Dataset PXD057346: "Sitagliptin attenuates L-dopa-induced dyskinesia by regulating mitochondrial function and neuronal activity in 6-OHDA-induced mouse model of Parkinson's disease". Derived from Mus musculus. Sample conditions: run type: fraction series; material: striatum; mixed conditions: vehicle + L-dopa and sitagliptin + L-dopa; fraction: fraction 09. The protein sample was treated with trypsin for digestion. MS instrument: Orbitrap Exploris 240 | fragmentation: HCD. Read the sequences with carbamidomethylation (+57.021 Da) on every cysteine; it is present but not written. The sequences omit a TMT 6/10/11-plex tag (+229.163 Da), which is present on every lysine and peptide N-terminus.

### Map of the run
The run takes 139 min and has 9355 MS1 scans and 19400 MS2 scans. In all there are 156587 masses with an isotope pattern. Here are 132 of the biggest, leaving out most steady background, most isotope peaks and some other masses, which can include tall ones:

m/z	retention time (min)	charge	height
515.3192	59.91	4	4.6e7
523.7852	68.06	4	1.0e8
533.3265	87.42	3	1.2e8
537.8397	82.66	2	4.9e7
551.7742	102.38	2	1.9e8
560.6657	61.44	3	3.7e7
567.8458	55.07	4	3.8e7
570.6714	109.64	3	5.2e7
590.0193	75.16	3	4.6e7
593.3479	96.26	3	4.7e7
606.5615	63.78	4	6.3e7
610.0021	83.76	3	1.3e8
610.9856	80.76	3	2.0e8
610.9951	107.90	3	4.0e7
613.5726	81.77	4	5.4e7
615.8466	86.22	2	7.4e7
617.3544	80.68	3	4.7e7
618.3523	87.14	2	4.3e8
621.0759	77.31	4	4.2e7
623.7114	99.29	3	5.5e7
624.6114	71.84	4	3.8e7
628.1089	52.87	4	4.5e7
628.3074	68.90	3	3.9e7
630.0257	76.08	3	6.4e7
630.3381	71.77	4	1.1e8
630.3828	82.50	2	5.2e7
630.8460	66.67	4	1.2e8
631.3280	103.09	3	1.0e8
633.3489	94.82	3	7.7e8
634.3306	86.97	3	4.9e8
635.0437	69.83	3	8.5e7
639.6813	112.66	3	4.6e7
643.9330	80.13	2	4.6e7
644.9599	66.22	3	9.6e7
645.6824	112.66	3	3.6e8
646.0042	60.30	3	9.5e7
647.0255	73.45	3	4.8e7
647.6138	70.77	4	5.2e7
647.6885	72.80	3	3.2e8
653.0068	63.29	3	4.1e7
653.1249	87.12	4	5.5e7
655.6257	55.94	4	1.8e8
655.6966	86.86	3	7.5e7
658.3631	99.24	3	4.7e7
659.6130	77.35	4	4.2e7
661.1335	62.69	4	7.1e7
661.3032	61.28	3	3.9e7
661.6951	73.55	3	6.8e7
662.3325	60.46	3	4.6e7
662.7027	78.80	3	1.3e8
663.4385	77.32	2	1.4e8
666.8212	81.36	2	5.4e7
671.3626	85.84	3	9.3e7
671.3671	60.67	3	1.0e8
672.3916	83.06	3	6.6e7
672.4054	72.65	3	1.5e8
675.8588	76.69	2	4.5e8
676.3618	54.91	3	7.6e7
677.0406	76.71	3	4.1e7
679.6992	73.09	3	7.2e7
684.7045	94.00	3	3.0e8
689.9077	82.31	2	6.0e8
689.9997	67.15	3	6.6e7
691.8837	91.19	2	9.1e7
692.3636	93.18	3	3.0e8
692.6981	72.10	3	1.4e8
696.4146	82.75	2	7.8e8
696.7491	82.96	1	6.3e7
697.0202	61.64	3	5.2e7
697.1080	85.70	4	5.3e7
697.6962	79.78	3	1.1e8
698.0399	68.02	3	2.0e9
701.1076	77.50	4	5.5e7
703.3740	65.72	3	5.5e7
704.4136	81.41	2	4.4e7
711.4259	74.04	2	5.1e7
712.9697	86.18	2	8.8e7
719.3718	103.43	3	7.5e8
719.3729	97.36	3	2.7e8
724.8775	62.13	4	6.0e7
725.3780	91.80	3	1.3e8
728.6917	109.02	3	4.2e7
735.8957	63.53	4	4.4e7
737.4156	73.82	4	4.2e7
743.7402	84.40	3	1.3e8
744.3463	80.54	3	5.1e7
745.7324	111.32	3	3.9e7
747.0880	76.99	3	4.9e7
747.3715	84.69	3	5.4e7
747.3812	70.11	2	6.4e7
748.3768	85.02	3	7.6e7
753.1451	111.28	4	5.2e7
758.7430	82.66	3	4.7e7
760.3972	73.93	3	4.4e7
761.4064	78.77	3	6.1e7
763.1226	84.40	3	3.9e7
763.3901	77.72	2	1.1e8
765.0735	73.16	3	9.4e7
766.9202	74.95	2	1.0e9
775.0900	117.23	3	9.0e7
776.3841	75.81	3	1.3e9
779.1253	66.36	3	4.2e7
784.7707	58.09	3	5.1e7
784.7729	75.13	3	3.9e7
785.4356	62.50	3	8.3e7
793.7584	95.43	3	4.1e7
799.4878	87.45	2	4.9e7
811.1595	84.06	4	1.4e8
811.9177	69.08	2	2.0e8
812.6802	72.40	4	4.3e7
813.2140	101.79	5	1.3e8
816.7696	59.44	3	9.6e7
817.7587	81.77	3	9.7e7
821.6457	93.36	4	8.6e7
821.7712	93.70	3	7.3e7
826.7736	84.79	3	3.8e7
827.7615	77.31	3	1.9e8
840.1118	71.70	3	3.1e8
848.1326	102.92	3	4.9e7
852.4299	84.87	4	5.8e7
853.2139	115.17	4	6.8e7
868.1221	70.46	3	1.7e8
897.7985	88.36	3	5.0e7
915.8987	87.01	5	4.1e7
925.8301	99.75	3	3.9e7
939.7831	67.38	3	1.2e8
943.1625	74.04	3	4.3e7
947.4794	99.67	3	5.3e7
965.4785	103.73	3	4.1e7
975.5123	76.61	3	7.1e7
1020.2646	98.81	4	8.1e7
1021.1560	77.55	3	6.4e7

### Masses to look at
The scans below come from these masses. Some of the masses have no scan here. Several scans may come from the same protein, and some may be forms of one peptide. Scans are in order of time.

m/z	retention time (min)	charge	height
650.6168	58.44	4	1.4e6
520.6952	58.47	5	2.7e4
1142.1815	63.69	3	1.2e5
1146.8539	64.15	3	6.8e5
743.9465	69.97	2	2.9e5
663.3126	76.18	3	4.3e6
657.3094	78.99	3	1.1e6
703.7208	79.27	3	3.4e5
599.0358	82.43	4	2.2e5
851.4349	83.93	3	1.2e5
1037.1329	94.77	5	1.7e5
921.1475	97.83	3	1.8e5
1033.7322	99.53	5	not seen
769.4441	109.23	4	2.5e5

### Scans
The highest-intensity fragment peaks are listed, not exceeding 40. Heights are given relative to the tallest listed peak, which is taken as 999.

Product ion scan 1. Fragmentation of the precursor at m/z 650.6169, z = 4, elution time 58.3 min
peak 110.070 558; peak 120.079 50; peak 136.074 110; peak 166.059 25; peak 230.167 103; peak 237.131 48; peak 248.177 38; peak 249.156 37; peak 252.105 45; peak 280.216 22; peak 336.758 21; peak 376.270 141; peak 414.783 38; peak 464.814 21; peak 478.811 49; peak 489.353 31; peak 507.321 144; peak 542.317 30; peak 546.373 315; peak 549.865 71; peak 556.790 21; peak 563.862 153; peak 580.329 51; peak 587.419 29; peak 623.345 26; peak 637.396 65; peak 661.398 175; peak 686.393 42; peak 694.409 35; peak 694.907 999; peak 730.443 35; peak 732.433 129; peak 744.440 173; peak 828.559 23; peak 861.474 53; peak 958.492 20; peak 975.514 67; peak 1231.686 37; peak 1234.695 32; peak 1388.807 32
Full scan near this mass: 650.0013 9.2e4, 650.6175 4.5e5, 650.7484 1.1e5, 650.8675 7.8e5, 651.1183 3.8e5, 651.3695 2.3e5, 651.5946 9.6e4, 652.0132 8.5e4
Call: KIQQGLFDVHNEAN(+0.98)GIK 0.99
From: Ras-related protein Rab-2B (Rab2b, P59279)
Interpreted peaks:
peak 110.070 558 (immonium H); peak 120.079 50 (immonium F); peak 136.074 110 (?); peak 166.059 25 (?); peak 230.167 103 (tag ion); peak 237.131 48 (int. VH); peak 248.177 38 (?); peak 249.156 37 (?); peak 252.105 45 (int. HN); peak 280.216 22 (?); peak 336.758 21 (?); peak 376.270 141 (y1); peak 414.783 38 (b3²⁺); peak 464.814 21 (?); peak 478.811 49 (b4²⁺); peak 489.353 31 (y2); peak 507.321 144 (b5²⁺); peak 542.317 30 (b10³⁺); peak 546.373 315 (y3); peak 549.865 71 (?); peak 556.790 21 (y8²⁺); peak 563.862 153 (b6²⁺); peak 580.329 51 (b11³⁺); peak 587.419 29 (b1); peak 623.345 26 (b12³⁺); peak 637.396 65 (b7²⁺); peak 661.398 175 (y4); peak 686.393 42 (b8-NH3²⁺); peak 694.409 35 (?); peak 694.907 999 (b8²⁺); peak 730.443 35 (?); peak 732.433 129 (y5); peak 744.440 173 (b9²⁺); peak 828.559 23 (b3); peak 861.474 53 (y6); peak 958.492 20 (y7-NH3); peak 975.514 67 (y7); peak 1231.686 37 (?); peak 1234.695 32 (?); peak 1388.807 32 (b8)

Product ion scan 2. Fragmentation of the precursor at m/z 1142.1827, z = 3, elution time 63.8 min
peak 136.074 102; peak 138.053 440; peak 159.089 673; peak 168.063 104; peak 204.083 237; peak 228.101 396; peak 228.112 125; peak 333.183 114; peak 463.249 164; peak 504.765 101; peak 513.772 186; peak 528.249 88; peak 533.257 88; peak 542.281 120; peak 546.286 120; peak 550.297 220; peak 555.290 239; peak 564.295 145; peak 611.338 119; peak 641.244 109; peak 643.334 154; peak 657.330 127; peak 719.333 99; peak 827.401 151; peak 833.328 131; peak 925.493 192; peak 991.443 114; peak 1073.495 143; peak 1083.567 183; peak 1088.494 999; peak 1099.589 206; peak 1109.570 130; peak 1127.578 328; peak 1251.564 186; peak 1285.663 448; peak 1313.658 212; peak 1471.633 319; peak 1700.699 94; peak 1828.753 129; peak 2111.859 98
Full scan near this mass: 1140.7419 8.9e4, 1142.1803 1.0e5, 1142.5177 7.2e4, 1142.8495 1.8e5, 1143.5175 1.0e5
Call: GRGGAPAETTWPGEGAGGDGYYPSGGAWAEASR 0.90
From: BAG family molecular chaperone regulator 4 (Bag4, Q8CI61)
Interpreted peaks:
peak 136.074 102 (immonium Y); peak 138.053 440 (?); peak 159.089 673 (immonium W); peak 168.063 104 (?); peak 204.083 237 (?); peak 228.101 396 (?); peak 228.112 125 (?); peak 333.183 114 (y3); peak 463.249 164 (b8²⁺); peak 504.765 101 (b9-H2O²⁺); peak 513.772 186 (b9²⁺); peak 528.249 88 (?); peak 533.257 88 (y5); peak 542.281 120 (?); peak 546.286 120 (?); peak 550.297 220 (?); peak 555.290 239 (b10-H2O²⁺); peak 564.295 145 (b10²⁺); peak 611.338 119 (b5-NH3); peak 641.244 109 (?); peak 643.334 154 (?); peak 657.330 127 (b11²⁺); peak 719.333 99 (y6); peak 827.401 151 (b15²⁺); peak 833.328 131 (?); peak 925.493 192 (b8); peak 991.443 114 (y10); peak 1073.495 143 (?); peak 1083.567 183 (?); peak 1088.494 999 (y11); peak 1099.589 206 (a10); peak 1109.570 130 (b10-H2O); peak 1127.578 328 (b10); peak 1251.564 186 (y12); peak 1285.663 448 (a11); peak 1313.658 212 (b11); peak 1471.633 319 (y14); peak 1700.699 94 (y17); peak 1828.753 129 (y19); peak 2111.859 98 (y22)

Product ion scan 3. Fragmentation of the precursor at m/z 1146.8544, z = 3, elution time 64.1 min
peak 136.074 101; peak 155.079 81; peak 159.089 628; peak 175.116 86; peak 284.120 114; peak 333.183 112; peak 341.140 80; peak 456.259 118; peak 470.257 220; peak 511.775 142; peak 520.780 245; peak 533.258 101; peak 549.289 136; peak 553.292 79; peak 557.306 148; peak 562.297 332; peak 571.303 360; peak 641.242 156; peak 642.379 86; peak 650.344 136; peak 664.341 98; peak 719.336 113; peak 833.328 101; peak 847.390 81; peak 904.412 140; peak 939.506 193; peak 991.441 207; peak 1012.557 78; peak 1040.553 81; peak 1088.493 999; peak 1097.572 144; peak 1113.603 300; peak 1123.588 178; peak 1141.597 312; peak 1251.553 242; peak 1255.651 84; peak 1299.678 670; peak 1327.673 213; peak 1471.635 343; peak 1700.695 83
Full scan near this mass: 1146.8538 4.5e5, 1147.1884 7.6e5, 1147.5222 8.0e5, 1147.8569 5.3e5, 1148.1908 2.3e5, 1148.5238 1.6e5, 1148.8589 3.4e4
Call: GR(+14.02)GGAPAETTWPGEGAGGDGYYPSGGAWAEASR 0.35; alternatively another sequence or form 0.65
From: BAG family molecular chaperone regulator 4 (Bag4, Q8CI61), if the peptide is right
Interpreted peaks:
peak 136.074 101 (immonium Y); peak 155.079 81 (int. PG); peak 159.089 628 (immonium W); peak 175.116 86 (y1); peak 284.120 114 (int. PGE); peak 333.183 112 (y3); peak 341.140 80 (int. PGEG); peak 456.259 118 (?); peak 470.257 220 (b8²⁺); peak 511.775 142 (b9-H2O²⁺); peak 520.780 245 (b9²⁺); peak 533.258 101 (y5); peak 549.289 136 (?); peak 553.292 79 (?); peak 557.306 148 (?); peak 562.297 332 (b10-H2O²⁺); peak 571.303 360 (b10²⁺); peak 641.242 156 (?); peak 642.379 86 (b5); peak 650.344 136 (?); peak 664.341 98 (b11²⁺); peak 719.336 113 (y6); peak 833.328 101 (?); peak 847.390 81 (y8); peak 904.412 140 (y9); peak 939.506 193 (b8); peak 991.441 207 (y10); peak 1012.557 78 (a9); peak 1040.553 81 (b9); peak 1088.493 999 (y11); peak 1097.572 144 (?); peak 1113.603 300 (a10); peak 1123.588 178 (b10-H2O); peak 1141.597 312 (b10); peak 1251.553 242 (y12); peak 1255.651 84 (?); peak 1299.678 670 (a11); peak 1327.673 213 (b11); peak 1471.635 343 (y14); peak 1700.695 83 (y17)

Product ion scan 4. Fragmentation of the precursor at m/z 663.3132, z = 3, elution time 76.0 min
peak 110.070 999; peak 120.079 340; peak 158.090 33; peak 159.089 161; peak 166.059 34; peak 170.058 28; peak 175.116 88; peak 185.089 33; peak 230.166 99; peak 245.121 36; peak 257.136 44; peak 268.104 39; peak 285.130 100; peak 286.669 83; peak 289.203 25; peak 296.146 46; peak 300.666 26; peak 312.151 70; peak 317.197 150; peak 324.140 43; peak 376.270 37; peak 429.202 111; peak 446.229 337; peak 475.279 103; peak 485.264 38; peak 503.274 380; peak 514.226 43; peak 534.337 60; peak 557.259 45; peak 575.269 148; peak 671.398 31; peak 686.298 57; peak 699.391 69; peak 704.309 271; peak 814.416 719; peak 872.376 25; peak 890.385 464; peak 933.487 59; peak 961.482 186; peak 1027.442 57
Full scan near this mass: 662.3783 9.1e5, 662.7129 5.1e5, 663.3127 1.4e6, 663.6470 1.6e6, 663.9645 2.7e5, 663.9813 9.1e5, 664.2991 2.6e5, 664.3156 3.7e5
Call: SWPVDFHWEEPSSR 0.99
From: Phosphatidylserine lipase ABHD16A (Abhd16a, Q9Z1Q2)
Interpreted peaks:
peak 110.070 999 (immonium H); peak 120.079 340 (immonium F); peak 158.090 33 (y1-NH3); peak 159.089 161 (immonium W); peak 166.059 34 (?); peak 170.058 28 (?); peak 175.116 88 (y1); peak 185.089 33 (int. PS); peak 230.166 99 (tag ion); peak 245.121 36 (y2-NH3); peak 257.136 44 (int. FH-CO); peak 268.104 39 (?); peak 285.130 100 (int. FH); peak 286.669 83 (?); peak 289.203 25 (a1); peak 296.146 46 (int. HW-CO); peak 300.666 26 (?); peak 312.151 70 (int. PVD); peak 317.197 150 (b1); peak 324.140 43 (int. HW); peak 376.270 37 (?); peak 429.202 111 (y4-NH3); peak 446.229 337 (y4); peak 475.279 103 (a2); peak 485.264 38 (b2-H2O); peak 503.274 380 (b2); peak 514.226 43 (y8²⁺); peak 534.337 60 (?); peak 557.259 45 (y5-H2O); peak 575.269 148 (y5); peak 671.398 31 (a4); peak 686.298 57 (y6-H2O); peak 699.391 69 (b4); peak 704.309 271 (y6); peak 814.416 719 (b5); peak 872.376 25 (y7-H2O); peak 890.385 464 (y7); peak 933.487 59 (a6); peak 961.482 186 (b6); peak 1027.442 57 (y8)

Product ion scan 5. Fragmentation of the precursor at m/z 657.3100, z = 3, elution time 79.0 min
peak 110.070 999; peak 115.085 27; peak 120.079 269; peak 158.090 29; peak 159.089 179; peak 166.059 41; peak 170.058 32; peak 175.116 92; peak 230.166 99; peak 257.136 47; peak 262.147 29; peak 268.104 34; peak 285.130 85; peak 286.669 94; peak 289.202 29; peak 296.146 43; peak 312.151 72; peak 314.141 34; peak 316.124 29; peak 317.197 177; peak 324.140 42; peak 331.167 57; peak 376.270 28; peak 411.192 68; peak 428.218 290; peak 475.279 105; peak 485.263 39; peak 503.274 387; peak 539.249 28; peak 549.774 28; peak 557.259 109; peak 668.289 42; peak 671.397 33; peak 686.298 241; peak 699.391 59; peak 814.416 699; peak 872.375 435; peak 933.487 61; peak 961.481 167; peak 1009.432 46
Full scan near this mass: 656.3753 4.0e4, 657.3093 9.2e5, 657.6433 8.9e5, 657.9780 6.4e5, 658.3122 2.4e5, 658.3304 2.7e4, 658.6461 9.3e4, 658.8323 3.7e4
Relative to scan 4, this peptide measures about 18.01 Da lighter. The peaks in common include scan 4's b1, b2, b4, b5, b6 and y1. Shifted by that mass: scan 4's y4 to 428.218, y5 to 557.259, y6 to 686.298, y7 to 872.375, y8 to 1009.432.
Call: SWPVDFHWEEPS(-18.01)SR 0.80; alternatively SWPVDFHWEEPSS(-18.01)R 0.05
Positional isomers that this scan does not fully resolve.
From: Phosphatidylserine lipase ABHD16A (Abhd16a, Q9Z1Q2)
Interpreted peaks (first sequence):
peak 110.070 999 (immonium H); peak 115.085 27 (?); peak 120.079 269 (immonium F); peak 158.090 29 (y1-NH3); peak 159.089 179 (immonium W); peak 166.059 41 (?); peak 170.058 32 (?); peak 175.116 92 (y1); peak 230.166 99 (tag ion); peak 257.136 47 (int. FH-CO); peak 262.147 29 (y2); peak 268.104 34 (?); peak 285.130 85 (int. FH); peak 286.669 94 (?); peak 289.202 29 (a1); peak 296.146 43 (int. HW-CO); peak 312.151 72 (int. PVD); peak 314.141 34 (y3-NH3); peak 316.124 29 (int. WE); peak 317.197 177 (b1); peak 324.140 42 (int. HW); peak 331.167 57 (y3); peak 376.270 28 (?); peak 411.192 68 (y4-NH3); peak 428.218 290 (y4); peak 475.279 105 (a2); peak 485.263 39 (b2-H2O); peak 503.274 387 (b2); peak 539.249 28 (y5-H2O); peak 549.774 28 (b7²⁺); peak 557.259 109 (y5); peak 668.289 42 (y6-H2O); peak 671.397 33 (a4); peak 686.298 241 (y6); peak 699.391 59 (b4); peak 814.416 699 (b5); peak 872.375 435 (y7); peak 933.487 61 (a6); peak 961.481 167 (b6); peak 1009.432 46 (y8)

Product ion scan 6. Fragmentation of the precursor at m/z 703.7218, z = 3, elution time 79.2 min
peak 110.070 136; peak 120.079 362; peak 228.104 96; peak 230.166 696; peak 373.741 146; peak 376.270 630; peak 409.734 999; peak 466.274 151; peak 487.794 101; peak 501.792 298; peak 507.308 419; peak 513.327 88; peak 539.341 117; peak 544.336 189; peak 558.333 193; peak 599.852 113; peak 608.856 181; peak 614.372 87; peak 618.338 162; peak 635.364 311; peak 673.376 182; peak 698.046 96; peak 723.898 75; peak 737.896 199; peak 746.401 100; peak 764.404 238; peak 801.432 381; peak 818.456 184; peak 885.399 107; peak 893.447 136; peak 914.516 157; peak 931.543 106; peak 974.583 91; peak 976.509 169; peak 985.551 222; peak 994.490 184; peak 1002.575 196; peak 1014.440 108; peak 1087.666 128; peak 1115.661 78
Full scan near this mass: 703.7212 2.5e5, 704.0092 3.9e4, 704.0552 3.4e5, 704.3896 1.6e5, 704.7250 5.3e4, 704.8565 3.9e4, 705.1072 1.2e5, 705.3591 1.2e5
Call: GIRFDLALTEEQMK 0.99
From: Large ribosomal subunit protein bL19m (Mrpl19, Q9D338)
Interpreted peaks:
peak 110.070 136 (?); peak 120.079 362 (immonium F); peak 228.104 96 (?); peak 230.166 696 (tag ion); peak 373.741 146 (?); peak 376.270 630 (y1); peak 409.734 999 (b5²⁺); peak 466.274 151 (b6²⁺); peak 487.794 101 (?); peak 501.792 298 (b7²⁺); peak 507.308 419 (y2); peak 513.327 88 (?); peak 539.341 117 (b3-NH3); peak 544.336 189 (?); peak 558.333 193 (b8²⁺); peak 599.852 113 (b9-H2O²⁺); peak 608.856 181 (b9²⁺); peak 614.372 87 (?); peak 618.338 162 (y3-NH3); peak 635.364 311 (y3); peak 673.376 182 (b10²⁺); peak 698.046 96 (p-NH3³⁺); peak 723.898 75 (?); peak 737.896 199 (b11²⁺); peak 746.401 100 (y4-H2O); peak 764.404 238 (y4); peak 801.432 381 (b5-NH3); peak 818.456 184 (b5); peak 885.399 107 (?); peak 893.447 136 (y5); peak 914.516 157 (b6-NH3); peak 931.543 106 (b6); peak 974.583 91 (a7); peak 976.509 169 (?); peak 985.551 222 (b7-NH3); peak 994.490 184 (y6); peak 1002.575 196 (b7); peak 1014.440 108 (?); peak 1087.666 128 (a8); peak 1115.661 78 (b8)

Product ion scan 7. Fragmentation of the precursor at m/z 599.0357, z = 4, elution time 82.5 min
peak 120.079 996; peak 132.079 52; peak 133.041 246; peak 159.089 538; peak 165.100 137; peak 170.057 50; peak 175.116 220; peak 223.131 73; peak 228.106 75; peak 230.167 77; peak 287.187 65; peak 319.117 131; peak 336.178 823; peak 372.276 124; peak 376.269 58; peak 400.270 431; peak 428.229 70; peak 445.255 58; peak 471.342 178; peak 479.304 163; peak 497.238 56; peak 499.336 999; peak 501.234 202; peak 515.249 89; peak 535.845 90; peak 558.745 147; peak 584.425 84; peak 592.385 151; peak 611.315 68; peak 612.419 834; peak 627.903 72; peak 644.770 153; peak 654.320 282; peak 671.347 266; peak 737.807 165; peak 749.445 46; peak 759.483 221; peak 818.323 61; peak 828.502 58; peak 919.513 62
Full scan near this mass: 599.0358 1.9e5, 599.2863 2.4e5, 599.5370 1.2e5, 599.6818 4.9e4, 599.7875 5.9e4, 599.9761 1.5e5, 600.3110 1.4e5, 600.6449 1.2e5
Call: GLVIFCWGDDTNDPENRR 0.99
From: Glycerophosphocholine phosphodiesterase GPCPD1 (Gpcpd1, Q8C0L9)
Interpreted peaks:
peak 120.079 996 (immonium F); peak 132.079 52 (?); peak 133.041 246 (immonium C(cam)); peak 159.089 538 (immonium W); peak 165.100 137 (?); peak 170.057 50 (?); peak 175.116 220 (y1); peak 223.131 73 (y3²⁺); peak 228.106 75 (?); peak 230.167 77 (tag ion); peak 287.187 65 (b1); peak 319.117 131 (?); peak 336.178 823 (y5²⁺); peak 372.276 124 (a2); peak 376.269 58 (?); peak 400.270 431 (b2); peak 428.229 70 (y3-NH3); peak 445.255 58 (y3); peak 471.342 178 (a3); peak 479.304 163 (?); peak 497.238 56 (int. PENR); peak 499.336 999 (b3); peak 501.234 202 (y8²⁺); peak 515.249 89 (?); peak 535.845 90 (?); peak 558.745 147 (y9²⁺); peak 584.425 84 (a4); peak 592.385 151 (?); peak 611.315 68 (?); peak 612.419 834 (b4); peak 627.903 72 (?); peak 644.770 153 (y11²⁺); peak 654.320 282 (y5-NH3); peak 671.347 266 (y5); peak 737.807 165 (y12²⁺); peak 749.445 46 (?); peak 759.483 221 (b5); peak 818.323 61 (?); peak 828.502 58 (?); peak 919.513 62 (b6)

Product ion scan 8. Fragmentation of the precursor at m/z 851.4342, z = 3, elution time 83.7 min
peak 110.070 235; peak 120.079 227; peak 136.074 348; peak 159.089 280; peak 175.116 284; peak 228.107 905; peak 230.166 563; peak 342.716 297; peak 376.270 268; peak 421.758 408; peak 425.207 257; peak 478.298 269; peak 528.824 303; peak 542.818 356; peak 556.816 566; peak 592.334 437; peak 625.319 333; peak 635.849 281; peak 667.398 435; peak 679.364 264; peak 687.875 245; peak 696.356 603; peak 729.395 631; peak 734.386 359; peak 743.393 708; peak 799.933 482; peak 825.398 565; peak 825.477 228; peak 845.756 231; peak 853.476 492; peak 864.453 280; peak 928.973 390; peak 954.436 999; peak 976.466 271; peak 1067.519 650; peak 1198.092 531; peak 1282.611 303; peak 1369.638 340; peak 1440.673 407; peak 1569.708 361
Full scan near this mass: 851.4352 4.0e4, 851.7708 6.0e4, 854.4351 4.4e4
Call: AVRQWLEASSQLEEASIYSR 0.99
From: Phosphatidylserine lipase ABHD16A (Abhd16a, Q9Z1Q2)
Interpreted peaks:
peak 110.070 235 (?); peak 120.079 227 (?); peak 136.074 348 (immonium Y); peak 159.089 280 (immonium W); peak 175.116 284 (y1); peak 228.107 905 (?); peak 230.166 563 (tag ion); peak 342.716 297 (b4²⁺); peak 376.270 268 (?); peak 421.758 408 (?); peak 425.207 257 (y3); peak 478.298 269 (?); peak 528.824 303 (?); peak 542.818 356 (?); peak 556.816 566 (b7²⁺); peak 592.334 437 (b8²⁺); peak 625.319 333 (y5); peak 635.849 281 (b9²⁺); peak 667.398 435 (b4-NH3); peak 679.364 264 (b10²⁺); peak 687.875 245 (?); peak 696.356 603 (y6); peak 729.395 631 (?); peak 734.386 359 (b11-H2O²⁺); peak 743.393 708 (b11²⁺); peak 799.933 482 (b12²⁺); peak 825.398 565 (y7); peak 825.477 228 (?); peak 845.756 231 (p-NH3³⁺); peak 853.476 492 (b5-NH3); peak 864.453 280 (b13²⁺); peak 928.973 390 (b14²⁺); peak 954.436 999 (y8); peak 976.466 271 (?); peak 1067.519 650 (y9); peak 1198.092 531 (?); peak 1282.611 303 (y11); peak 1369.638 340 (y12); peak 1440.673 407 (y13); peak 1569.708 361 (y14)

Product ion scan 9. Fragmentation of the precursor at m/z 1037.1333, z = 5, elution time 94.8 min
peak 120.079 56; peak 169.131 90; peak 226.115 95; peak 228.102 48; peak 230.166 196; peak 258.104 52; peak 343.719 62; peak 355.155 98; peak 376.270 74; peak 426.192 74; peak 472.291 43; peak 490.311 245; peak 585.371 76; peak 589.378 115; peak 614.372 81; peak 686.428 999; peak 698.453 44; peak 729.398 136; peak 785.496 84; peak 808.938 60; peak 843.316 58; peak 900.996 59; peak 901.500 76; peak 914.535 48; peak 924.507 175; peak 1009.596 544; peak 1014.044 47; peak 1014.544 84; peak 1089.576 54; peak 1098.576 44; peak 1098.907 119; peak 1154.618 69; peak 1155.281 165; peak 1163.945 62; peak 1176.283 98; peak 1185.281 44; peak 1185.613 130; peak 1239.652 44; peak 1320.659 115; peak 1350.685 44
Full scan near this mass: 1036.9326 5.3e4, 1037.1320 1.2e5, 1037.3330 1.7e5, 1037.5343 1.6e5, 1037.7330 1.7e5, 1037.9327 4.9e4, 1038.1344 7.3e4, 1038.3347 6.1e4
Call: RLDDNLLYLRDALPEYSTFDVNM(+15.99)KPVPQEACQEVPVNK selected as M+1 0.80; alternatively another sequence or form 0.20
From: Large ribosomal subunit protein bL19m (Mrpl19, Q9D338), if the peptide is right
Interpreted peaks:
peak 120.079 56 (immonium F); peak 169.131 90 (?); peak 226.115 95 (int. PQ); peak 228.102 48 (?); peak 230.166 196 (tag ion); peak 258.104 52 (int. QE); peak 343.719 62 (y4²⁺); peak 355.155 98 (int. PQE); peak 376.270 74 (y1); peak 426.192 74 (int. PQEA); peak 472.291 43 (?); peak 490.311 245 (y2); peak 585.371 76 (?); peak 589.378 115 (y3); peak 614.372 81 (b3); peak 686.428 999 (y4); peak 698.453 44 (?); peak 729.398 136 (b4); peak 785.496 84 (y5); peak 808.938 60 (b11²⁺); peak 843.316 58 (?); peak 900.996 59 (b13²⁺); peak 901.500 76 (b13²⁺ M+1); peak 914.535 48 (y6); peak 924.507 175 (?); peak 1009.596 544 (?); peak 1014.044 47 (b15²⁺); peak 1014.544 84 (b15²⁺ M+1); peak 1089.576 54 (?); peak 1098.576 44 (?); peak 1098.907 119 (?); peak 1154.618 69 (?); peak 1155.281 165 (?); peak 1163.945 62 (?); peak 1176.283 98 (?); peak 1185.281 44 (b26³⁺); peak 1185.613 130 (b26³⁺ M+1); peak 1239.652 44 (?); peak 1320.659 115 (b20²⁺); peak 1350.685 44 (?)

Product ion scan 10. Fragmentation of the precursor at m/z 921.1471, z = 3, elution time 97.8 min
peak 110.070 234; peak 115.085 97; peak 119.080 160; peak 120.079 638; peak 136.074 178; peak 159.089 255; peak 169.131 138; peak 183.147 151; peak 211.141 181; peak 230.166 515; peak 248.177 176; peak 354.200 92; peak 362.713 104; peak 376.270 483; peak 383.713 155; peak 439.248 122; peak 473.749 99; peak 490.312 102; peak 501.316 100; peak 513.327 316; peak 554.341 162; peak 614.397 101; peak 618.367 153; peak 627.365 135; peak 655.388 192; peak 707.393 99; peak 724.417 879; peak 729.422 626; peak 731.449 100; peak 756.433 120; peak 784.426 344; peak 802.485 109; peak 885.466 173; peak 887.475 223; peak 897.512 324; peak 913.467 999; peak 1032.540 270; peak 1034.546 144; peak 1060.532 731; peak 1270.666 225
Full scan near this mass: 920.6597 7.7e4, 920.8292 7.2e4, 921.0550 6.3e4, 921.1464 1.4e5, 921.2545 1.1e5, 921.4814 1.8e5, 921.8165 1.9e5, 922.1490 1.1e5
Call: VTALDPAPVWSPEGYM(+15.99)ALQNK 0.90
From: Proline-rich coiled-coil 2B (Prrc2b, F8WHT3)
Interpreted peaks:
peak 110.070 234 (?); peak 115.085 97 (?); peak 119.080 160 (?); peak 120.079 638 (?); peak 136.074 178 (immonium Y); peak 159.089 255 (immonium W); peak 169.131 138 (?); peak 183.147 151 (?); peak 211.141 181 (?); peak 230.166 515 (tag ion); peak 248.177 176 (?); peak 354.200 92 (?); peak 362.713 104 (?); peak 376.270 483 (y1); peak 383.713 155 (?); peak 439.248 122 (?); peak 473.749 99 (?); peak 490.312 102 (y2); peak 501.316 100 (b3); peak 513.327 316 (?); peak 554.341 162 (?); peak 614.397 101 (b4); peak 618.367 153 (y3); peak 627.365 135 (?); peak 655.388 192 (?); peak 707.393 99 (?); peak 724.417 879 (?); peak 729.422 626 (b5); peak 731.449 100 (y4); peak 756.433 120 (?); peak 784.426 344 (?); peak 802.485 109 (y5); peak 885.466 173 (?); peak 887.475 223 (?); peak 897.512 324 (b7); peak 913.467 999 (?); peak 1032.540 270 (?); peak 1034.546 144 (?); peak 1060.532 731 (?); peak 1270.666 225 (?)

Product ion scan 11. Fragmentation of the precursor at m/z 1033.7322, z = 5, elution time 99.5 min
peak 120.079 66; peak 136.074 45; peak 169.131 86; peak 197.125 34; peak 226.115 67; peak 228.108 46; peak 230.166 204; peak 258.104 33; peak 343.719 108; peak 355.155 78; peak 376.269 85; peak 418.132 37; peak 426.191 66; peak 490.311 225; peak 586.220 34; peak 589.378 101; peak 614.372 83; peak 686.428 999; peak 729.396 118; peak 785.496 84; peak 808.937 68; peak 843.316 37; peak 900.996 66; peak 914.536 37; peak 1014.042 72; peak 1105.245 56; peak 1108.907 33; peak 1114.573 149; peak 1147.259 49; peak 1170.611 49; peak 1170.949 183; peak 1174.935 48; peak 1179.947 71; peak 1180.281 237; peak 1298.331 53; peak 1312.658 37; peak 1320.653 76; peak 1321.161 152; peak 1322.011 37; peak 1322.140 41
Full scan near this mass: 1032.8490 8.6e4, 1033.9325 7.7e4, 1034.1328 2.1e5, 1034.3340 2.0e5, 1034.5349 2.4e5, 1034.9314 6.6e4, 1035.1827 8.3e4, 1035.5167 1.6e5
Call: RLDDNLLYLRDALPEYSTFDVNMKPVPQEACQEVPVNK 0.90
From: Large ribosomal subunit protein bL19m (Mrpl19, Q9D338)
Interpreted peaks:
peak 120.079 66 (immonium F); peak 136.074 45 (immonium Y); peak 169.131 86 (int. PV-CO); peak 197.125 34 (int. PV); peak 226.115 67 (int. PQ); peak 228.108 46 (?); peak 230.166 204 (tag ion); peak 258.104 33 (int. QE); peak 343.719 108 (y4²⁺); peak 355.155 78 (int. PQE); peak 376.269 85 (y1); peak 418.132 37 (int. CQE); peak 426.191 66 (int. PQEA); peak 490.311 225 (y2); peak 586.220 34 (int. PQEAC); peak 589.378 101 (y3); peak 614.372 83 (b3); peak 686.428 999 (y4); peak 729.396 118 (b4); peak 785.496 84 (y5); peak 808.937 68 (b11²⁺); peak 843.316 37 (?); peak 900.996 66 (b13²⁺); peak 914.536 37 (y6); peak 1014.042 72 (b15²⁺); peak 1105.245 56 (?); peak 1108.907 33 (?); peak 1114.573 149 (b24³⁺); peak 1147.259 49 (?); peak 1170.611 49 (?); peak 1170.949 183 (?); peak 1174.935 48 (?); peak 1179.947 71 (b26³⁺); peak 1180.281 237 (b26³⁺ M+1); peak 1298.331 53 (?); peak 1312.658 37 (?); peak 1320.653 76 (b20²⁺); peak 1321.161 152 (b20²⁺ M+1); peak 1322.011 37 (?); peak 1322.140 41 (?)

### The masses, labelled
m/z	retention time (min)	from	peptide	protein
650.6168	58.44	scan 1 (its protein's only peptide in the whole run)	KIQQGLFDVHNEAN(+0.98)GIK	Rab2b (rests on one peptide)
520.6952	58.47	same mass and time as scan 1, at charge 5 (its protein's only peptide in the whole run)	KIQQGLFDVHNEAN(+0.98)GIK	Rab2b (rests on one peptide)
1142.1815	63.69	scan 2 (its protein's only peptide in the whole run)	GRGGAPAETTWPGEGAGGDGYYPSGGAWAEASR	Bag4 (rests on one peptide)
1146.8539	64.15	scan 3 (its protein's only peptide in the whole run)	GR(+14.02)GGAPAETTWPGEGAGGDGYYPSGGAWAEASR (only a guess)	Bag4, if the peptide is right (rests on one peptide)
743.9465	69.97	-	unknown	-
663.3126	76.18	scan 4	SWPVDFHWEEPSSR	Abhd16a
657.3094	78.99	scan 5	SWPVDFHWEEPS(-18.01)SR (site uncertain)	Abhd16a
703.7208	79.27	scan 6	GIRFDLALTEEQMK	Mrpl19
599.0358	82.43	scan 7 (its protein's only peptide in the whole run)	GLVIFCWGDDTNDPENRR	Gpcpd1 (rests on one peptide)
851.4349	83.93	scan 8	AVRQWLEASSQLEEASIYSR	Abhd16a
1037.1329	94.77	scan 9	RLDDNLLYLRDALPEYSTFDVNM(+15.99)KPVPQEACQEVPVNK selected as M+1 (uncertain)	Mrpl19, if the peptide is right
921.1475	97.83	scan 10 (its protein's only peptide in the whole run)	VTALDPAPVWSPEGYM(+15.99)ALQNK	Prrc2b (rests on one peptide)
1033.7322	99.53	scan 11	RLDDNLLYLRDALPEYSTFDVNMKPVPQEACQEVPVNK	Mrpl19
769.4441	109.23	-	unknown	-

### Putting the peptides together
- Scans 4, 5 and 8: 2 peptides of Phosphatidylserine lipase ABHD16A (Abhd16a, Q9Z1Q2). These scans cover residues 155-168 and 469-488 of its 558 residues.
- Scans 6 and 11: 2 peptides of Large ribosomal subunit protein bL19m (Mrpl19, Q9D338). These scans cover residues 182-219 and 242-255 of its 292 residues. Scan 9 may belong here too.